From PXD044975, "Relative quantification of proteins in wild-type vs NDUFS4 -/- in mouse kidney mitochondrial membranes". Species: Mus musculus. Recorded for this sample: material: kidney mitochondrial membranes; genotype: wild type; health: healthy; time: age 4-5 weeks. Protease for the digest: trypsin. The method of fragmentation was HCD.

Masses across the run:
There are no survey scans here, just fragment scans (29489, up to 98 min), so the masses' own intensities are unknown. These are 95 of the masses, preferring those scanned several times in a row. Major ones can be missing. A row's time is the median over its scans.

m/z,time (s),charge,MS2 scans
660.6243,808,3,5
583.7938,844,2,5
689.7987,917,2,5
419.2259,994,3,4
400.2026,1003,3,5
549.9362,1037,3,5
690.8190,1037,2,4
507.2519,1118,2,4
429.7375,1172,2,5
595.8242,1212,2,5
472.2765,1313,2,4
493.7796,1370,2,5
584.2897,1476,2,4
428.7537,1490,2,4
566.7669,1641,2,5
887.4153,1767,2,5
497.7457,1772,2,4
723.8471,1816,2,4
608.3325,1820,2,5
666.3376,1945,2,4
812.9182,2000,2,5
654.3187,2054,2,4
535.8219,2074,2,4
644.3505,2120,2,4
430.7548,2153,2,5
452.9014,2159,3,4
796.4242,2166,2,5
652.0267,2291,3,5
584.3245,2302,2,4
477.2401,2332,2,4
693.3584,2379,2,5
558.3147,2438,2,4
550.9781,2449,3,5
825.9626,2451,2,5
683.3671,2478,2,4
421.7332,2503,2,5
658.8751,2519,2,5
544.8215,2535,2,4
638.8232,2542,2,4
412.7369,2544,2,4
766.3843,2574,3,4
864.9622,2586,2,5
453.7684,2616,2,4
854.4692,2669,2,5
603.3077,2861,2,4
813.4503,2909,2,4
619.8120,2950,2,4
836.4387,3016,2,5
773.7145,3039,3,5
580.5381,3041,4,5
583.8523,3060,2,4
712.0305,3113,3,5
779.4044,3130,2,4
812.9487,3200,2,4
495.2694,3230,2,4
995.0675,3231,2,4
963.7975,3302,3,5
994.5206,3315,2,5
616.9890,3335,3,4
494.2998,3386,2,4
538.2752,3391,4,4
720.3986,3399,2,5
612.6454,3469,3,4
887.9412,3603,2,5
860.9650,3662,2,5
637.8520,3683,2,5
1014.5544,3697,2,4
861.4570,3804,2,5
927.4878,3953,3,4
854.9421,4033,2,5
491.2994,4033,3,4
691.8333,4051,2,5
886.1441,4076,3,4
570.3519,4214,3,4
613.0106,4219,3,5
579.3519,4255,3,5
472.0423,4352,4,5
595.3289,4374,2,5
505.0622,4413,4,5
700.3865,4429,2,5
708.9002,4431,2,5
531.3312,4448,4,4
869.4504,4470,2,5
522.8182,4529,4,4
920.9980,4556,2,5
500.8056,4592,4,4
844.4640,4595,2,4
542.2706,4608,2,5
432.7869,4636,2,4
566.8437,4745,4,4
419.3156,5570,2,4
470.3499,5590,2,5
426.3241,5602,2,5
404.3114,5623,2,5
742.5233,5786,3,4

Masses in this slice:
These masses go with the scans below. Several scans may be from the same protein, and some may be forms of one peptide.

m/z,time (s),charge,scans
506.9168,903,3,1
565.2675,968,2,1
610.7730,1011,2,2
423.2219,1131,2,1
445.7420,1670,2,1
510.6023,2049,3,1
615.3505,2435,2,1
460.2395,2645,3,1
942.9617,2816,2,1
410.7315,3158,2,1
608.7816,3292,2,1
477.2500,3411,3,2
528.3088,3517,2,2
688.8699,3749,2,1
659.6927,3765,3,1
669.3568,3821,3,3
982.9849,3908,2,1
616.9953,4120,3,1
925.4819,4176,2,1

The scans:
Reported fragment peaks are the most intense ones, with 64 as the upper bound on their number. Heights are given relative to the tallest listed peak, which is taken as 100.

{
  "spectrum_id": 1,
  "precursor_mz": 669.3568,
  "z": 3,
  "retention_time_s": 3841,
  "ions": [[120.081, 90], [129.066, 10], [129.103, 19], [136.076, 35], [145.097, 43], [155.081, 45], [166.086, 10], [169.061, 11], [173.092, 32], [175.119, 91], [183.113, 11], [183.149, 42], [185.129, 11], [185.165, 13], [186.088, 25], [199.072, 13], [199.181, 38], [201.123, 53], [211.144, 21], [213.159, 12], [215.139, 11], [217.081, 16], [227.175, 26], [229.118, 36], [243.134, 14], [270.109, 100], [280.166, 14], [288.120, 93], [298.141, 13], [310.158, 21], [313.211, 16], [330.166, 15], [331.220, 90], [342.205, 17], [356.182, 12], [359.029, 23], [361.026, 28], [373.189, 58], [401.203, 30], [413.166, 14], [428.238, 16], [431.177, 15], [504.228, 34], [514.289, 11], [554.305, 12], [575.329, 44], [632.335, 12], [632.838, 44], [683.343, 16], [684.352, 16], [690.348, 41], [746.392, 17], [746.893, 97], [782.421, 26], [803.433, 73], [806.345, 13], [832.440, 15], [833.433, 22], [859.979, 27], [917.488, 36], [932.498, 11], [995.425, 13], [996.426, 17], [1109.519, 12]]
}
Fragment assignments: y1 (175.12); y2 (331.22); y10(2+) (575.33); y11(2+) (632.84); y12(2+) (690.35); y13(2+) (746.89); y14(2+) (803.43); y15(2+) (859.98); y16(2+) (917.49); b2 (173.09); b3 (288.12); b4 (401.20); b5 (514.29); y2-18 (313.21); y3-18 (428.24); y6-17 (746.39); y7-18 (832.44); y7-17 (833.43); y8-17 (932.50); b2-18 (155.08); b3-18 (270.11); a2 (145.10); SL-18 internal (183.11); LV-28 internal (185.17); TD-18 internal (199.07); LL-28 internal (199.18); SL internal (201.12); LV internal (213.16); TD internal (217.08); LL internal (227.18); DL internal (229.12); TDL internal (330.17); DLL internal (342.21); LDDS internal (431.18); imm. F (120.08)
Peptide call: ATDLLLDDSLVSLFGN[Deamidated]RR (firm)

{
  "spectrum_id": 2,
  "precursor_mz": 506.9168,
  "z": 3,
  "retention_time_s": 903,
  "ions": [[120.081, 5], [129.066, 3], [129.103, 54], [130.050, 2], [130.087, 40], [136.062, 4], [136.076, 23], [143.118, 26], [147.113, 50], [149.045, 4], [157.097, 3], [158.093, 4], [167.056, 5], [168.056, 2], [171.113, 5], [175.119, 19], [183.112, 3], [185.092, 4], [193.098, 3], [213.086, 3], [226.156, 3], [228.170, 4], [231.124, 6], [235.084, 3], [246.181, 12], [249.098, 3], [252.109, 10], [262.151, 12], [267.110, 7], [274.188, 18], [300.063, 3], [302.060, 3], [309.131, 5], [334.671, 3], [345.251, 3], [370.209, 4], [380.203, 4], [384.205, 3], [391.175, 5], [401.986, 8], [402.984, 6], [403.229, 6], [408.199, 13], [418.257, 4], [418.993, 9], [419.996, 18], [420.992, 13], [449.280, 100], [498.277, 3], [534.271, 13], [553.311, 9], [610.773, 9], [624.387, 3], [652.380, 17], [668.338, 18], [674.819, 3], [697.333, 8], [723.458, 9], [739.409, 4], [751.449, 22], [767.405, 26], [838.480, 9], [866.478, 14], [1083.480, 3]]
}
Fragment assignments: y1 (175.12); y2 (274.19); y3 (403.23); y4 (534.27); y5 (697.33); y8 (1083.48); y9(2+) (610.77); y10(2+) (674.82); b2 (171.11); y1-17 (158.09); b4-18 (418.26); a2 (143.12); imm. Y (136.08)
Peptide call: AVKHEQEYMEVR (firm)

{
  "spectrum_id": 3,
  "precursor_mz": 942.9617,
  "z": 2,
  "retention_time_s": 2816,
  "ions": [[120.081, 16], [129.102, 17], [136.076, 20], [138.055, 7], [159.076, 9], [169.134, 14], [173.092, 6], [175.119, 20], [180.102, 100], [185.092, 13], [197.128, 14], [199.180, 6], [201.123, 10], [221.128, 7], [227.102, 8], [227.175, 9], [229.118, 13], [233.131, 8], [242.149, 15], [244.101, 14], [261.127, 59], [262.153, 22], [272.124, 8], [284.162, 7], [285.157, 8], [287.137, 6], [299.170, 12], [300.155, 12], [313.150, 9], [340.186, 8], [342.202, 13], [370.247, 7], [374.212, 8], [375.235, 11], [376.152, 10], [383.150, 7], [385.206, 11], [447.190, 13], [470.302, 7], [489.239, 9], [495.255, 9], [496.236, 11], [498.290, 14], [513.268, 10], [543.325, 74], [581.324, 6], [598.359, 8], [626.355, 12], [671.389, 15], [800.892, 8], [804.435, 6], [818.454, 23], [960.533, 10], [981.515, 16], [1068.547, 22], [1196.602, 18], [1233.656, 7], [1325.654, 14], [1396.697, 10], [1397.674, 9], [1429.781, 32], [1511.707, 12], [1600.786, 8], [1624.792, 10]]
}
Fragment assignments: y1 (175.12); y2 (262.15); y3 (375.24); y5 (543.33); y6 (671.39); y7 (818.45); y8 (981.52); y9 (1068.55); y10 (1196.60); y11 (1325.65); y12 (1396.70); y13 (1511.71); y14 (1624.79); b2 (261.13); b3 (374.21); b4 (489.24); b2-64 (197.13); a2 (233.13); IS internal (201.12); ID internal (229.12); IDA internal (300.16); M[Oxidation]ID internal (376.15); M[Oxidation]IDA internal (447.19); imm. F (120.08); imm. Y (136.08)
Peptide call: LM[Oxidation]IDAEQSYFQPAISR (firm)

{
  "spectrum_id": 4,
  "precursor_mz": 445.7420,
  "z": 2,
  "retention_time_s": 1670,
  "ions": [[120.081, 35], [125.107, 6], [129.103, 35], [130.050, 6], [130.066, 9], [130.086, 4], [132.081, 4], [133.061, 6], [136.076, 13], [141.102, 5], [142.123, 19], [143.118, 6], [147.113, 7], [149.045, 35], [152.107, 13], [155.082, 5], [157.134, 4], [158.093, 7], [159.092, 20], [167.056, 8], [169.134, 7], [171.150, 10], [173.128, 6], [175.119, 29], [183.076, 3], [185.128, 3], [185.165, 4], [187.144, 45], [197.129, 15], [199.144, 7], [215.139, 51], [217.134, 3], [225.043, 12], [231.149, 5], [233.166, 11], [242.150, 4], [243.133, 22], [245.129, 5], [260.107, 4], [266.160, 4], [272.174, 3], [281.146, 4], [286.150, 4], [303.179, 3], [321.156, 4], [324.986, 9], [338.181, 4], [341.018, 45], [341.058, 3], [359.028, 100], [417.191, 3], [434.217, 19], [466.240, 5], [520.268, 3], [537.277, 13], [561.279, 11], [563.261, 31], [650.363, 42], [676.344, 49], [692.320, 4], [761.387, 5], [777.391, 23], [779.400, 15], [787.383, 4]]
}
Fragment assignments: y1 (175.12); y2 (303.18); y3 (434.22); y4 (563.26); y5 (676.34); y6 (777.39); b2 (215.14); y1-17 (158.09); y2-17 (286.15); y3-17 (417.19); b2-18 (197.13); a2 (187.14)
Peptide call: LTLEMQR (firm)

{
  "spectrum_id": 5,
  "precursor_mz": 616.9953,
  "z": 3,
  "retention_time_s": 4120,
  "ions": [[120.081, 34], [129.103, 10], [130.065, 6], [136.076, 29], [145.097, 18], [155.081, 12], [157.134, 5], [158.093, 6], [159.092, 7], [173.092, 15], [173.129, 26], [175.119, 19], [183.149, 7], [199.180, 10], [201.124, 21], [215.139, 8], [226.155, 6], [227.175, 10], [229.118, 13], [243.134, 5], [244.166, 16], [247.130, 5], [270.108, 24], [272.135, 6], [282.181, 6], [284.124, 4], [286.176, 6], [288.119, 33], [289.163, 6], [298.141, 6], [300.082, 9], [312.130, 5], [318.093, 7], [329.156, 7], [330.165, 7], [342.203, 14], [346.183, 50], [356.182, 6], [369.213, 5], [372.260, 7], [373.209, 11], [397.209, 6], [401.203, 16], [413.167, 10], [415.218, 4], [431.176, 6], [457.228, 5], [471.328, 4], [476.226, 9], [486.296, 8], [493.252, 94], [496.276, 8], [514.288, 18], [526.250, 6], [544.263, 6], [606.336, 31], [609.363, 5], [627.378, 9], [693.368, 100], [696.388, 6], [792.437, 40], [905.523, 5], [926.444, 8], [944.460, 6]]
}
Compared with scan 1, the neutral mass is about 157.08 Da lighter. Recurring here: that scan's b2, b3, b4, b5 and y1.
Fragment assignments: y1 (175.12); y2 (289.16); y3 (346.18); y4 (493.25); y4(2+) (247.13); y5 (606.34); y6 (693.37); y7 (792.44); y8 (905.52); b2 (173.09); b3 (288.12); b4 (401.20); b5 (514.29); b6 (627.38); b9 (944.46); y1-17 (158.09); y2-17 (272.14); y3-17 (329.16); y4-17 (476.23); b2-18 (155.08); b3-18 (270.11); b5-18 (496.28); b6-18 (609.36); b9-18 (926.44); a2 (145.10); a4 (373.21); a5 (486.30); SL-28 internal (173.13); LL-28 internal (199.18); SL internal (201.12); LL internal (227.18); DL internal (229.12); DDS-18 internal (300.08); DDS internal (318.09); TDL internal (330.17); DLL internal (342.20); LDDS internal (431.18); LLDD internal (457.23); imm. F (120.08)
Peptide call: ATDLLLDDSLVSLFGNR (firm)
Likely interfering peptide: ETAIELGYLTAEQFDEWVKPK (4+), giving y2 (244.17); y3 (372.26); b4 (415.22); y4 (471.33); b5 (544.26)

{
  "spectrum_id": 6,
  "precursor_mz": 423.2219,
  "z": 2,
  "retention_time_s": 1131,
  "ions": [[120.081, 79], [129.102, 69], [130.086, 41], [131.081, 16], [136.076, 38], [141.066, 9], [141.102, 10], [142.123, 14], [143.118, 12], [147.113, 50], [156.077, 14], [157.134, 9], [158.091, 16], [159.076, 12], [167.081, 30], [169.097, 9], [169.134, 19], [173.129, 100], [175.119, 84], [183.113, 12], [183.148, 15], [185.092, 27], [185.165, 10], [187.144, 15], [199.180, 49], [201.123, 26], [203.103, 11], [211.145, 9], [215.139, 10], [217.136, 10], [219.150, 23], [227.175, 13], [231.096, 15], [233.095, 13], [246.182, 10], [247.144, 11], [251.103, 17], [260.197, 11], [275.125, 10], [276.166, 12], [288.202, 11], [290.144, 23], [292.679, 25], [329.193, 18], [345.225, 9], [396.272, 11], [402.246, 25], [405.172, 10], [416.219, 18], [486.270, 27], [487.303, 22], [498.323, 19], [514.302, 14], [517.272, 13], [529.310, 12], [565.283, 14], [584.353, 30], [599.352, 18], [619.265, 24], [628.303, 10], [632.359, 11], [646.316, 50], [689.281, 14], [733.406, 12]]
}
Fragment assignments: y1 (175.12); y2 (290.14); y3 (405.17); y5 (619.27); b2 (227.18); y1-17 (158.09); a2 (199.18)
Peptide call: LLVDDDR (good)

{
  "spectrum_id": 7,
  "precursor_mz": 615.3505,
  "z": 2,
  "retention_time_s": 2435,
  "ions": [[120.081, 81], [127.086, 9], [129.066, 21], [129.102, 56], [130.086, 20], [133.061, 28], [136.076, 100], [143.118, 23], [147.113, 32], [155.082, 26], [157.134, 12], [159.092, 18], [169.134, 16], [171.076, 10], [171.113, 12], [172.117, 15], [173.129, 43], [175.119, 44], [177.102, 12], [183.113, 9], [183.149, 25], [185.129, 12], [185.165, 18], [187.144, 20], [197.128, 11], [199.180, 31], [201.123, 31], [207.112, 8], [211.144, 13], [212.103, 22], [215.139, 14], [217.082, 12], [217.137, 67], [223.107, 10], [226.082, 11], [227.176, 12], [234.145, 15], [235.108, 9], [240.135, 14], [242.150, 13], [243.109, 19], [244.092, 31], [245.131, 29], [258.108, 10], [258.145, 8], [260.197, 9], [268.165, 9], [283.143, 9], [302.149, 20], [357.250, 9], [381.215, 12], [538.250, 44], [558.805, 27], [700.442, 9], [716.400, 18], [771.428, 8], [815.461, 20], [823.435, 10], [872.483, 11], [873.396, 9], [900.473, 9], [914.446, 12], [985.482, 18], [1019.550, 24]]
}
Fragment assignments: y1 (147.11); y2 (260.20); y7 (716.40); y8 (815.46); y10 (1019.55); y11(2+) (558.81); b2 (211.14); b3 (268.17); y1-18 (129.10); y1-17 (130.09); a2 (183.15); GAL internal (242.15); PGF internal (302.15); imm. F (120.08)
Peptide call: LPGFVEQAGALK (firm)

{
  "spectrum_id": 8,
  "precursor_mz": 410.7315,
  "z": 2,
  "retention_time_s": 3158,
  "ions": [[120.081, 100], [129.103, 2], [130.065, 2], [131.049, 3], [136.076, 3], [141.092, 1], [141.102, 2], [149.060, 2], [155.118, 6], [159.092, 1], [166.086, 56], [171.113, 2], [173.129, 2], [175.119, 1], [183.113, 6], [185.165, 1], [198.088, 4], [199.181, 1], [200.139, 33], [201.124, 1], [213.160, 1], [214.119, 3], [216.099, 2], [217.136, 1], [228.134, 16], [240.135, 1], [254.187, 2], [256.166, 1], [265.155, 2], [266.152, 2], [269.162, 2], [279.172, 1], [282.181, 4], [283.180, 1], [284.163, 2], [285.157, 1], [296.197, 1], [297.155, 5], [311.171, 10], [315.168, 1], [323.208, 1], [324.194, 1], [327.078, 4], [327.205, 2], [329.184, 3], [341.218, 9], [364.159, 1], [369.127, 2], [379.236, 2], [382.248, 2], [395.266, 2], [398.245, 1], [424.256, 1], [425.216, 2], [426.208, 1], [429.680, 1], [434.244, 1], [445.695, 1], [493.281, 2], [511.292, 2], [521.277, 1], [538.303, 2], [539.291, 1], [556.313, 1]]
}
Fragment assignments: y1 (166.09); y2 (265.16); b2 (228.13); b3 (341.22); b4 (398.25); b6 (556.31); b3-18 (323.21); b3-17 (324.19); b6-18 (538.30); a2 (200.14); LG internal (171.11); TV-28 internal (173.13); TV-18 internal (183.11); GGT-18 internal (198.09); TV internal (201.12); GGT internal (216.10); GGTV internal (315.17); LGGT internal (329.18); imm. F (120.08)
Peptide call: NILGGTVF (good)

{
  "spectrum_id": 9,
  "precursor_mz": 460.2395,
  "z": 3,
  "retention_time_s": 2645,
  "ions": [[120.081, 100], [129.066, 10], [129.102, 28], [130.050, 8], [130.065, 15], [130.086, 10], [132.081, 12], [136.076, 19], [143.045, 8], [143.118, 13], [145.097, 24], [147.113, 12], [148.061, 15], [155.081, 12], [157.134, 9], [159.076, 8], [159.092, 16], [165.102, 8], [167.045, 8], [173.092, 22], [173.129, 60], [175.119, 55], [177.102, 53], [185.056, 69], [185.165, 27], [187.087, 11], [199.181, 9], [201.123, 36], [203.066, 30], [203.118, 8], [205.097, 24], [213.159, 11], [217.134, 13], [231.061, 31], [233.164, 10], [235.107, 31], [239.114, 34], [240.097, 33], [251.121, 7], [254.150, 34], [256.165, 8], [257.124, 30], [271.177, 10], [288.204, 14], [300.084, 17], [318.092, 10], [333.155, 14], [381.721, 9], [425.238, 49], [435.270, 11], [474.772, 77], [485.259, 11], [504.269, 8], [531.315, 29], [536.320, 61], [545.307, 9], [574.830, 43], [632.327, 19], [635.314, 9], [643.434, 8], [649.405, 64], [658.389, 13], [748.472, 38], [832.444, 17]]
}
Fragment assignments: y1 (175.12); y6(2+) (381.72); y7(2+) (425.24); y8(2+) (474.77); y9(2+) (531.32); y10(2+) (574.83); b2 (231.06); b3 (318.09); y4-17 (485.26); y5-17 (632.33); y7-17 (832.44); b3-18 (300.08); a2 (203.07); imm. F (120.08)
Peptide call: DDSLVSLFGNRR (firm)

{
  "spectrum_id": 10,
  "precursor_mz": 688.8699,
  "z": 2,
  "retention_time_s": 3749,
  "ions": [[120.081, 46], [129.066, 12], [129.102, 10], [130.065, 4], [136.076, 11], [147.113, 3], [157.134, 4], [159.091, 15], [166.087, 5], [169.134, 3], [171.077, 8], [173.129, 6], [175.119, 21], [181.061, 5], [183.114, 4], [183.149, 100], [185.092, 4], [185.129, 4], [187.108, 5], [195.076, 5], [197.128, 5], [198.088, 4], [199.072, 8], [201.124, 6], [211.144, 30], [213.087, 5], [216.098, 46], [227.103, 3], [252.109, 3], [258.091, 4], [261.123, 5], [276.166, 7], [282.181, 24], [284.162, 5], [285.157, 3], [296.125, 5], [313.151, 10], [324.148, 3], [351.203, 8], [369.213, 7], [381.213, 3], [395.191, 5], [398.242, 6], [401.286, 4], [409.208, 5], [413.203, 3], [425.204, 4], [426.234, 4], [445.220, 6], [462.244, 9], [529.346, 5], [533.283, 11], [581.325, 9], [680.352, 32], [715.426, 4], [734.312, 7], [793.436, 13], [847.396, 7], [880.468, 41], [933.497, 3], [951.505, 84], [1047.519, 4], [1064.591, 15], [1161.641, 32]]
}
Fragment assignments: y1 (175.12); y2 (276.17); y3 (462.24); y4 (533.28); y5 (680.35); y6 (793.44); y7 (880.47); y8 (951.51); y9 (1064.59); y10 (1161.64); y10(2+) (581.33); b2 (216.10); b3 (313.15); b4 (426.23); y3-17 (445.22); y8-18 (933.50); b2-18 (198.09); b2-17 (199.07); b3-17 (296.13); b4-17 (409.21); a3 (285.16); a4 (398.24); IA-28 internal (157.13); SI-28 internal (173.13); SI-18 internal (183.11); PI-28 internal (183.15); IA internal (185.13); SI internal (201.12); PI internal (211.14); PIA internal (282.18); PIAS internal (369.21); imm. F (120.08); imm. W (159.09)
Peptide call: TNPIASIFAWTR (firm)

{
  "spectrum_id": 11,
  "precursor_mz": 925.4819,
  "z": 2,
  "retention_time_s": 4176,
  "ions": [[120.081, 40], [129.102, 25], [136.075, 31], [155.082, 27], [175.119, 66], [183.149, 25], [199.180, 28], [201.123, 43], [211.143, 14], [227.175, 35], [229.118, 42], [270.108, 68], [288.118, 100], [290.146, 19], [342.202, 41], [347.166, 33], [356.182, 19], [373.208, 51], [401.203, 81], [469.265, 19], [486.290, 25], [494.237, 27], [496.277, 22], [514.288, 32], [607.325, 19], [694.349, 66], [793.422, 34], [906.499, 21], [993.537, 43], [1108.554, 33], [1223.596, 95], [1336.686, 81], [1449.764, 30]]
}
Relative to scan 5, the neutral mass is about 0.99 Da heavier. Recurring here: that scan's b3, b4, b5 and y1. Shifted by that mass: that scan's y2 to 290.15, y3 to 347.17, y4 to 494.24, y5 to 607.33, y6 to 694.35.
Fragment assignments: y1 (175.12); y2 (290.15); y3 (347.17); y4 (494.24); y5 (607.33); y6 (694.35); y7 (793.42); y8 (906.50); y9 (993.54); y10 (1108.55); y11 (1223.60); y12 (1336.69); y13 (1449.76); b3 (288.12); b4 (401.20); b5 (514.29); b2-18 (155.08); b3-18 (270.11); b5-18 (496.28); a4 (373.21); a5 (486.29); LL-28 internal (199.18); SL internal (201.12); LL internal (227.18); DL internal (229.12); DLL internal (342.20); imm. F (120.08)
Peptide call: ATDLLLDDSLVSLFGN[Deamidated]R (firm)

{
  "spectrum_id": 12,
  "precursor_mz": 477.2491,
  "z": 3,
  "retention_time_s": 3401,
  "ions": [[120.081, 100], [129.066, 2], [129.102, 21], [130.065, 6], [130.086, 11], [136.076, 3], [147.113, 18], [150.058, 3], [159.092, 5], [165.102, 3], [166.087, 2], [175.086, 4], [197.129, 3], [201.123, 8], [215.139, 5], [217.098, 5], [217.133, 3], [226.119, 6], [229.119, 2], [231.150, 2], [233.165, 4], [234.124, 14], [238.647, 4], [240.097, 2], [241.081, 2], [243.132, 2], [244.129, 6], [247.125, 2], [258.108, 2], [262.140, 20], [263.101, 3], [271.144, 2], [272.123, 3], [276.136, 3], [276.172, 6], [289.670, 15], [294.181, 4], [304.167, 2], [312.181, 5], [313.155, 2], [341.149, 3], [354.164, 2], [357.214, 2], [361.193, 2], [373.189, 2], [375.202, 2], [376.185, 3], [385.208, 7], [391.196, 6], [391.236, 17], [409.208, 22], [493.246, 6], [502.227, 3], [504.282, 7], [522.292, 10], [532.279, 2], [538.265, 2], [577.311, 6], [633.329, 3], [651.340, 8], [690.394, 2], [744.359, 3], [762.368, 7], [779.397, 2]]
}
Fragment assignments: y1 (147.11); y2 (262.14); y3 (409.21); y4 (522.29); b2 (276.17); b3 (391.20); b4 (504.28); y1-18 (129.10); y1-17 (130.09); y2-18 (244.13); b3-18 (373.19); DI-28 internal (201.12); EI-28 internal (215.14); DI internal (229.12); QE-18 internal (240.10); EI internal (243.13); QE internal (258.11); FD internal (263.10); FQ internal (276.14); KDI internal (357.21); DIF internal (376.19); imm. F (120.08)
Peptide call: FKDIFQEIFDK (firm)

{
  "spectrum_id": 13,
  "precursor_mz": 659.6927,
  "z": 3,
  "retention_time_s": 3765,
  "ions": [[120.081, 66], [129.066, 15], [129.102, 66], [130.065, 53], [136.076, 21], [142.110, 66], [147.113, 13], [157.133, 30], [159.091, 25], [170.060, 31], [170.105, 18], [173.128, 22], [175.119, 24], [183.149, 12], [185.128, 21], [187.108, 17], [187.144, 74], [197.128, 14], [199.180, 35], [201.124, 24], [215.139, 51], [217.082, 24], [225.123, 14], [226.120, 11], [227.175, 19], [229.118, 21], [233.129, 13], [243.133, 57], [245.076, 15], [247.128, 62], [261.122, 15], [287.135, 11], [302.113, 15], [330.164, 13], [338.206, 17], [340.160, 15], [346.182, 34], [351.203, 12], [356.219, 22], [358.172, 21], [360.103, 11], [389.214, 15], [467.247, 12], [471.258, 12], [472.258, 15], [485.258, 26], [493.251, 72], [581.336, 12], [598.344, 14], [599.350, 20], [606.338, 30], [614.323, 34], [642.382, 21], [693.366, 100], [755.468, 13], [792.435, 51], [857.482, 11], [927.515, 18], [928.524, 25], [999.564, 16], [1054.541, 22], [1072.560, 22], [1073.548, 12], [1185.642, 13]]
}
Compared with scan 5, the neutral mass is about 128.09 Da heavier. Recurring here: that scan's y1, y3, y4, y4(2+), y5, y6 and y7. Moved by the same mass: scan 5's b5 to 642.38 (b6 here), b6 to 755.47 (b7 here), b9 to 1072.56 (b10 here).
Fragment assignments: y1 (175.12); y3 (346.18); y4 (493.25); y4(2+) (247.13); y5 (606.34); y6 (693.37); y7 (792.44); b6 (642.38); b7 (755.47); b10 (1072.56); b11 (1185.64); b10-18 (1054.54); TDL internal (330.16); imm. F (120.08)
Peptide call: KATDLLLDDSLVSLFGNR (firm)

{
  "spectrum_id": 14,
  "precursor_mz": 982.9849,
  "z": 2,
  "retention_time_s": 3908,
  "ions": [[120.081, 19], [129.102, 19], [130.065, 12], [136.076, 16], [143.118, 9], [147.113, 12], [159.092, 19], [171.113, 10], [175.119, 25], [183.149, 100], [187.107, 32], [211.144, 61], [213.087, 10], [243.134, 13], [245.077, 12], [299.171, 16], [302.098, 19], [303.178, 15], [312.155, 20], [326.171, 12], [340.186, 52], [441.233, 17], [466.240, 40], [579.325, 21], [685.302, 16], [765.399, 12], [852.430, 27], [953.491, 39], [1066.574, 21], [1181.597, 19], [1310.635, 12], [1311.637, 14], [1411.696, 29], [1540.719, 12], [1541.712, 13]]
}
Fragment assignments: y1 (175.12); y2 (303.18); y3 (466.24); y4 (579.33); y5 (765.40); y6 (852.43); y7 (953.49); y8 (1066.57); y9 (1181.60); y10 (1310.64); y11 (1411.70); y12 (1540.72); b3 (312.16); a2 (187.11); PL-28 internal (183.15); PL internal (211.14); LE internal (243.13); ED internal (245.08); PLE internal (340.19); PLET internal (441.23); PLETED internal (685.30); imm. Y (136.08); imm. W (159.09); y10+i (1311.64); y12+i (1541.71)
Peptide call: DVPLETEDLTSWLYQR (firm)

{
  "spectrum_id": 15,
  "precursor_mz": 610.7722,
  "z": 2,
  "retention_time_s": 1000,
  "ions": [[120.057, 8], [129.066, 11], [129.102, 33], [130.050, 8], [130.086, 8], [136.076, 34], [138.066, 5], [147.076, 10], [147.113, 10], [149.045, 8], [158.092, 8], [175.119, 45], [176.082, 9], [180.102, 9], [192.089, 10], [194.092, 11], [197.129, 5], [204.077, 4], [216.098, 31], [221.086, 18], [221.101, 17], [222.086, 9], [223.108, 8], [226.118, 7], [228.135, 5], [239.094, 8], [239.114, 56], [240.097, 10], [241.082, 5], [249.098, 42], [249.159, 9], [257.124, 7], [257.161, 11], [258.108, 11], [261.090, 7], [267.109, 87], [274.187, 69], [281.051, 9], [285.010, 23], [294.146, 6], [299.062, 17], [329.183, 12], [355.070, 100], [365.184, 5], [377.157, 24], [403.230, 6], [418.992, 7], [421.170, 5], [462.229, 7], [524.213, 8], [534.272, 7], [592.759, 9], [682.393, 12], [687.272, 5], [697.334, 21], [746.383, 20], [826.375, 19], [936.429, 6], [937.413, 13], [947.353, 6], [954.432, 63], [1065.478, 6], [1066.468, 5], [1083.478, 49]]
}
Relative to scan 2, this peptide measures about 298.20 Da lighter. Shared peaks include that scan's y1, y2, y3, y4, y5 and y8.
Fragment assignments: y1 (175.12); y2 (274.19); y3 (403.23); y4 (534.27); y5 (697.33); y6 (826.38); y7 (954.43); y8 (1083.48); b2 (267.11); b4 (524.21); b5 (687.27); b7 (947.35); y1-17 (158.09); y2-17 (257.16); y7-18 (936.43); y7-17 (937.41); b2-18 (249.10); b3-18 (377.16); a2 (239.11); EQ-18 internal (240.10); EQ internal (258.11); ME internal (261.09); QEY internal (421.17); imm. Y (136.08)
Peptide call: HEQEYMEVR (firm)

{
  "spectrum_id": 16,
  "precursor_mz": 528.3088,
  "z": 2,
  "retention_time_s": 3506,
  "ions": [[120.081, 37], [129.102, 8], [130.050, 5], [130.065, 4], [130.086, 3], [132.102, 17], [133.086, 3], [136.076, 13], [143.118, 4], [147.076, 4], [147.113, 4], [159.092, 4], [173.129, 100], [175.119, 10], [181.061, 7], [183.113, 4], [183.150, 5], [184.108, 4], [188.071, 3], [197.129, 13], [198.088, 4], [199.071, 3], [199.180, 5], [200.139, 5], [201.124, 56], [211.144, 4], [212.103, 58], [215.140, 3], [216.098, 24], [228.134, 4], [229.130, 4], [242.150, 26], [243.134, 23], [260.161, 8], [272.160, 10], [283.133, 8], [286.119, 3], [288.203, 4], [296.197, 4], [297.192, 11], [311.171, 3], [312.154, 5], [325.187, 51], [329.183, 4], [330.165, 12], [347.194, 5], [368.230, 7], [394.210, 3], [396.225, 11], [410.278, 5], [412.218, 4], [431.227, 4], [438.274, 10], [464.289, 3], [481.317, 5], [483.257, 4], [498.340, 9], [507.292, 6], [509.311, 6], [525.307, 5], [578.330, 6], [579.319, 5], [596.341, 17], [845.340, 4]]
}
Fragment assignments: y1 (132.10); y2 (260.16); y3 (347.19); b2 (201.12); b3 (272.16); b5 (483.26); b6 (596.34); y2-18 (242.15); y2-17 (243.13); y3-18 (329.18); y3-17 (330.17); b2-18 (183.11); b6-18 (578.33); b6-17 (579.32); a2 (173.13); PNI internal (325.19); LAPN internal (396.23); PNIL internal (438.27); PNILS internal (525.31)
Peptide call: SLAPNILSQL (firm)

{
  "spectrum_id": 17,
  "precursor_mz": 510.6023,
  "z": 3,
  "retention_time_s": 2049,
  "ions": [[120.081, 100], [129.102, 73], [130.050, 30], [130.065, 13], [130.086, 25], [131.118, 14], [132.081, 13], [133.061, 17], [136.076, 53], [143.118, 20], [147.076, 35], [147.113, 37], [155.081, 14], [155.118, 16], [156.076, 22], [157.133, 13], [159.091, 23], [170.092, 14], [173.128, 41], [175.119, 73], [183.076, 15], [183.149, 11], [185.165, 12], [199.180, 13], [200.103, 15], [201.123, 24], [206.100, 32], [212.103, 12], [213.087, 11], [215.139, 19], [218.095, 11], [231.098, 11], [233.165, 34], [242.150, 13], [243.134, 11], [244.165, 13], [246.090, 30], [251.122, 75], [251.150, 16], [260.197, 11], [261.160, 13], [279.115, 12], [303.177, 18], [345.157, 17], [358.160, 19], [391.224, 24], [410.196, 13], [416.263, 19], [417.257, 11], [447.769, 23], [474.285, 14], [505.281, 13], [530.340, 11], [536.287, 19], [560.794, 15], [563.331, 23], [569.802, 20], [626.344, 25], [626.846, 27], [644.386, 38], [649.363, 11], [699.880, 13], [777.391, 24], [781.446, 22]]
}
Fragment assignments: y1 (175.12); y3 (417.26); y4 (530.34); y5 (644.39); y6 (781.45); y6(2+) (391.22); y7(2+) (447.77); y8(2+) (505.28); y9(2+) (569.80); y10(2+) (626.34); y11(2+) (699.88); b2 (279.12); y9-18(2+) (560.79); a2 (251.12); IED internal (358.16); imm. F (120.08); y10(2+)+i (626.85)
Peptide call: MFIEDLHNLNKR (firm)

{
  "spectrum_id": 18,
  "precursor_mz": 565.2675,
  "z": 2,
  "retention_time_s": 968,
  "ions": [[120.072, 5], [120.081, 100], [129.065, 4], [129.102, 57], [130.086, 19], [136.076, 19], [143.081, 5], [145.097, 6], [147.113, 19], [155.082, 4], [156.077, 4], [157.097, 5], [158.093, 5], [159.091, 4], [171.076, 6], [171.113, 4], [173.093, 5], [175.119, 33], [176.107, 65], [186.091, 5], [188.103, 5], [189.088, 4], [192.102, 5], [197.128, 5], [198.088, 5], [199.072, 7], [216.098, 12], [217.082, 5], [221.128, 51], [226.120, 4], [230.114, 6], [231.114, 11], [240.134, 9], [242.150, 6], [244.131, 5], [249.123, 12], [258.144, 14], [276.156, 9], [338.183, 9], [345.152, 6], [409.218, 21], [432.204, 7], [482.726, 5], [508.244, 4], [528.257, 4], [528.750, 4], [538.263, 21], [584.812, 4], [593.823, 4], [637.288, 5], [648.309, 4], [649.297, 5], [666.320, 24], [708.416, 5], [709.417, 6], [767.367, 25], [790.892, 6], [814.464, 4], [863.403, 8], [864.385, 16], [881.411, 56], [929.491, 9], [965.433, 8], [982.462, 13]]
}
Fragment assignments: y1 (175.12); y2 (338.18); y3 (409.22); y4 (538.26); y5 (666.32); y6 (767.37); y7 (881.41); y8 (982.46); b2 (249.12); y1-17 (158.09); y5-18 (648.31); y5-17 (649.30); y7-18 (863.40); y7-17 (864.39); y7-18(2+) (432.20); y8-17 (965.43); y8-18(2+) (482.73); b2-18 (231.11); b3-18 (345.15); a2 (221.13); TN-28 internal (188.10); TN-18 internal (198.09); TN internal (216.10); TQ internal (230.11); imm. F (120.08); imm. Y (136.08)
Peptide call: FTNTQEAYR (firm)

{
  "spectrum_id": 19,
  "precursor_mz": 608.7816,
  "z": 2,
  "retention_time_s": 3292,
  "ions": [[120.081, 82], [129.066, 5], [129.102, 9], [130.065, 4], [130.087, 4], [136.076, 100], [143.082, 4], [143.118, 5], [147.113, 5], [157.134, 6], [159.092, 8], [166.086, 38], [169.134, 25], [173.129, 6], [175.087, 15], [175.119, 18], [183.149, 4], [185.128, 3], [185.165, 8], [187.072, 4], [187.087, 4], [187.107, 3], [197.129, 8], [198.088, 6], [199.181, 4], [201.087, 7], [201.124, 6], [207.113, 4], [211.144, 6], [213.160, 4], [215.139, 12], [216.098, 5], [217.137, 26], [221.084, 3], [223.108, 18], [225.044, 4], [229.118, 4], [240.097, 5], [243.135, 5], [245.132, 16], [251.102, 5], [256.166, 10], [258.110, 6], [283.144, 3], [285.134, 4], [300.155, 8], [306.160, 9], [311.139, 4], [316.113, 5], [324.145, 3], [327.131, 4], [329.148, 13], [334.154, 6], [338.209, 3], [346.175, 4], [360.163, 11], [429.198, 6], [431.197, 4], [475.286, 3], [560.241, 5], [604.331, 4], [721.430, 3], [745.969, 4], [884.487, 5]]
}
Fragment assignments: no ion series assigned
Peptide call: unassigned

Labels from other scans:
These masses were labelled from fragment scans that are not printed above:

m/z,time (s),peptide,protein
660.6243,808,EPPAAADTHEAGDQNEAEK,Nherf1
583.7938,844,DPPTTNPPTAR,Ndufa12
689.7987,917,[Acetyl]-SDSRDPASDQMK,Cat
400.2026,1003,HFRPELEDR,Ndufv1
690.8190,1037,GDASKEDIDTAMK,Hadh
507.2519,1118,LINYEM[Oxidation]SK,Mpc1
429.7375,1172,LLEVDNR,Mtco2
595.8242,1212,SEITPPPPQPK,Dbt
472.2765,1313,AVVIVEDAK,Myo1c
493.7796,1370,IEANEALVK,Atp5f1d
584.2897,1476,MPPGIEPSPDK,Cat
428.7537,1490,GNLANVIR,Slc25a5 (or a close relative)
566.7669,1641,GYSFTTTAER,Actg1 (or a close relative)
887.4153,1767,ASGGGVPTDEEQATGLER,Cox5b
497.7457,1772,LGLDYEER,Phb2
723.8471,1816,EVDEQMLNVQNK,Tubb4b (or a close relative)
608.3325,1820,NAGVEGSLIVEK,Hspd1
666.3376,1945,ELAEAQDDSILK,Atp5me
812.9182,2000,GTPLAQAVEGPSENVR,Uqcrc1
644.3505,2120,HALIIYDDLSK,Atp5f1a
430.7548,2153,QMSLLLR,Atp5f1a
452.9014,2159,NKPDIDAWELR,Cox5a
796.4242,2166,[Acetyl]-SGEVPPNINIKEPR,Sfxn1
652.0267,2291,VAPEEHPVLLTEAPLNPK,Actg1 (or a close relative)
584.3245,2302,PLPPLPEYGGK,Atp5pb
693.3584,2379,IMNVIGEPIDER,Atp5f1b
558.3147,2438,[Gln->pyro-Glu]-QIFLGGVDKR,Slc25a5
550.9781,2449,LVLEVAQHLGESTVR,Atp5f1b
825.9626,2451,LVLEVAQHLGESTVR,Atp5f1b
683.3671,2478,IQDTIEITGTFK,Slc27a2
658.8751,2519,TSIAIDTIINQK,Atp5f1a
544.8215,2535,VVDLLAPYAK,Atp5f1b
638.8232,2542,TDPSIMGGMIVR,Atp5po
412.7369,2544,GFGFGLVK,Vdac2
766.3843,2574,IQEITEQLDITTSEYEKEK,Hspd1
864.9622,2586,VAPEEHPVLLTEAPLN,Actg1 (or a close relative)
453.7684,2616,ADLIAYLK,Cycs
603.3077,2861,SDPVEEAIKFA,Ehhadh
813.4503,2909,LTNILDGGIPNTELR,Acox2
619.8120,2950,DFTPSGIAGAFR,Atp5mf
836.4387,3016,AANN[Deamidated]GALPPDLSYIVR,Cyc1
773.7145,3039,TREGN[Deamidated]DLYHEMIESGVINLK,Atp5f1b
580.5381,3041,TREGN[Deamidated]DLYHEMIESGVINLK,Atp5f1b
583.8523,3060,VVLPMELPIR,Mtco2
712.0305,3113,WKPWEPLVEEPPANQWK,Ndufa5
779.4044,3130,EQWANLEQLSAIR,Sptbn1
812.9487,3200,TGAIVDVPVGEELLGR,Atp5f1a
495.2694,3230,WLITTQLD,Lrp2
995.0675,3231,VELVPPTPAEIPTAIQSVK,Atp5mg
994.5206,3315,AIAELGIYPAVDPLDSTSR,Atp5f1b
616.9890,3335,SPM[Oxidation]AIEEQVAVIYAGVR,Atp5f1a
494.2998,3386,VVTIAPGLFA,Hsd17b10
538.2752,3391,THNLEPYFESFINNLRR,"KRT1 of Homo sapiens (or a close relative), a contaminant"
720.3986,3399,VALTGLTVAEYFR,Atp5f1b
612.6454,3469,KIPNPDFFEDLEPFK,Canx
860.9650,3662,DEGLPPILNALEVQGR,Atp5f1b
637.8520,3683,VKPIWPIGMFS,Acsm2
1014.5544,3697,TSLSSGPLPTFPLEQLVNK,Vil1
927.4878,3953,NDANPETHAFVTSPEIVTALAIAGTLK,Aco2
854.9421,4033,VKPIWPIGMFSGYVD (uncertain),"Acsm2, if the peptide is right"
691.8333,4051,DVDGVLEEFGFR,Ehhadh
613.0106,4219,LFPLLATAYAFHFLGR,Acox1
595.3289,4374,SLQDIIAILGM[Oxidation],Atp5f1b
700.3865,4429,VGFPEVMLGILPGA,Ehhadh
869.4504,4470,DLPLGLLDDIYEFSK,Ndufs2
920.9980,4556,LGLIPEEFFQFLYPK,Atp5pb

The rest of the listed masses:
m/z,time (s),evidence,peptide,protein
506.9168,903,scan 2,AVKHEQEYMEVR,Tmed2
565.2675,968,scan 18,FTNTQEAYR,Prodh
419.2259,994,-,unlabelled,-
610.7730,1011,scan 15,HEQEYMEVR,Tmed2
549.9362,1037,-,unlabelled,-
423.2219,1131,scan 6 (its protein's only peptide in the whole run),LLVDDDR,Man2b1 (rests on one peptide)
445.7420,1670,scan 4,LTLEMQR,Prodh
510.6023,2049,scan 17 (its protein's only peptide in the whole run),MFIEDLHNLNKR,Mrpl51 (rests on one peptide)
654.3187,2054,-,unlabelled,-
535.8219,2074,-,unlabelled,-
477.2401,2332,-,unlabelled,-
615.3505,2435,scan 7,LPGFVEQAGALK,Prdx5
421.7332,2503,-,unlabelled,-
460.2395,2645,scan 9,DDSLVSLFGNRR,Prdx5
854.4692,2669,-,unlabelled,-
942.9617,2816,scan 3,LM[Oxidation]IDAEQSYFQPAISR,Prodh
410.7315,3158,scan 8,NILGGTVF,Idh2 (or a close relative)
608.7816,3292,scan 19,unlabelled,-
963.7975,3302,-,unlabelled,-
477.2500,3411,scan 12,FKDIFQEIFDK,Idh2
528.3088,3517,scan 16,SLAPNILSQL,Prdx5
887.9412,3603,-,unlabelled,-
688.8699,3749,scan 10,TNPIASIFAWTR,Idh2
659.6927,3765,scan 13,KATDLLLDDSLVSLFGNR,Prdx5
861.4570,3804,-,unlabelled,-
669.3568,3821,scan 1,ATDLLLDDSLVSLFGN[Deamidated]RR,Prdx5
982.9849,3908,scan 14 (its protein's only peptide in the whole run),DVPLETEDLTSWLYQR,Lpgat1 (rests on one peptide)
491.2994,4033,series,"probably a PEG-type polymer or detergent, in a series 44.026 Da apart in neutral mass",-
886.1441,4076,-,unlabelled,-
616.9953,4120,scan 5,ATDLLLDDSLVSLFGNR,Prdx5
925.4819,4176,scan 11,ATDLLLDDSLVSLFGN[Deamidated]R,Prdx5
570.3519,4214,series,"probably a PEG-type polymer or detergent, in a series 44.026 Da apart in neutral mass",-
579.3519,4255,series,"probably a PEG-type polymer or detergent, in a series 44.026 Da apart in neutral mass",-
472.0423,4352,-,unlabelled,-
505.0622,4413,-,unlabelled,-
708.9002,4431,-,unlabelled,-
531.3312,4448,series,"probably a PEG-type polymer or detergent, in a series 44.026 Da apart in neutral mass",-
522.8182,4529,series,"probably a PEG-type polymer or detergent, in a series 44.026 Da apart in neutral mass",-
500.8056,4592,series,"probably a PEG-type polymer or detergent, in a series 44.026 Da apart in neutral mass",-
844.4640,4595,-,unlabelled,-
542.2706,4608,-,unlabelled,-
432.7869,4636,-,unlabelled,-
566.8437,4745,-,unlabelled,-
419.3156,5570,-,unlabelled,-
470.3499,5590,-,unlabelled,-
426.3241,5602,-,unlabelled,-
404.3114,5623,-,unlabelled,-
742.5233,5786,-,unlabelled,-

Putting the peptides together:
- Scans 1, 5, 7, 9, 11, 13 and 16: 6 peptides of Peroxiredoxin-5, mitochondrial (Prdx5, P99029). These scans cover residues 101-112, 155-173 and 201-210 of its 210 residues.
- Scans 2 and 15: 2 peptides of Transmembrane emp24 domain-containing protein 2 (Tmed2, Q9R0Q3). These scans cover residues 143-154 of its 201 residues.
- Scans 3, 4 and 18: 3 peptides of Proline dehydrogenase 1, mitochondrial (Prodh, Q9WU79). These scans cover residues 54-62 and 376-398 of its 599 residues.
- Scans 8, 10 and 12: 3 peptides of Isocitrate dehydrogenase [NADP], mitochondrial (Idh2, P54071). These scans cover residues 141-148, 262-272 and 366-377 of its 452 residues. 1 of the peptides could also come from a close relative.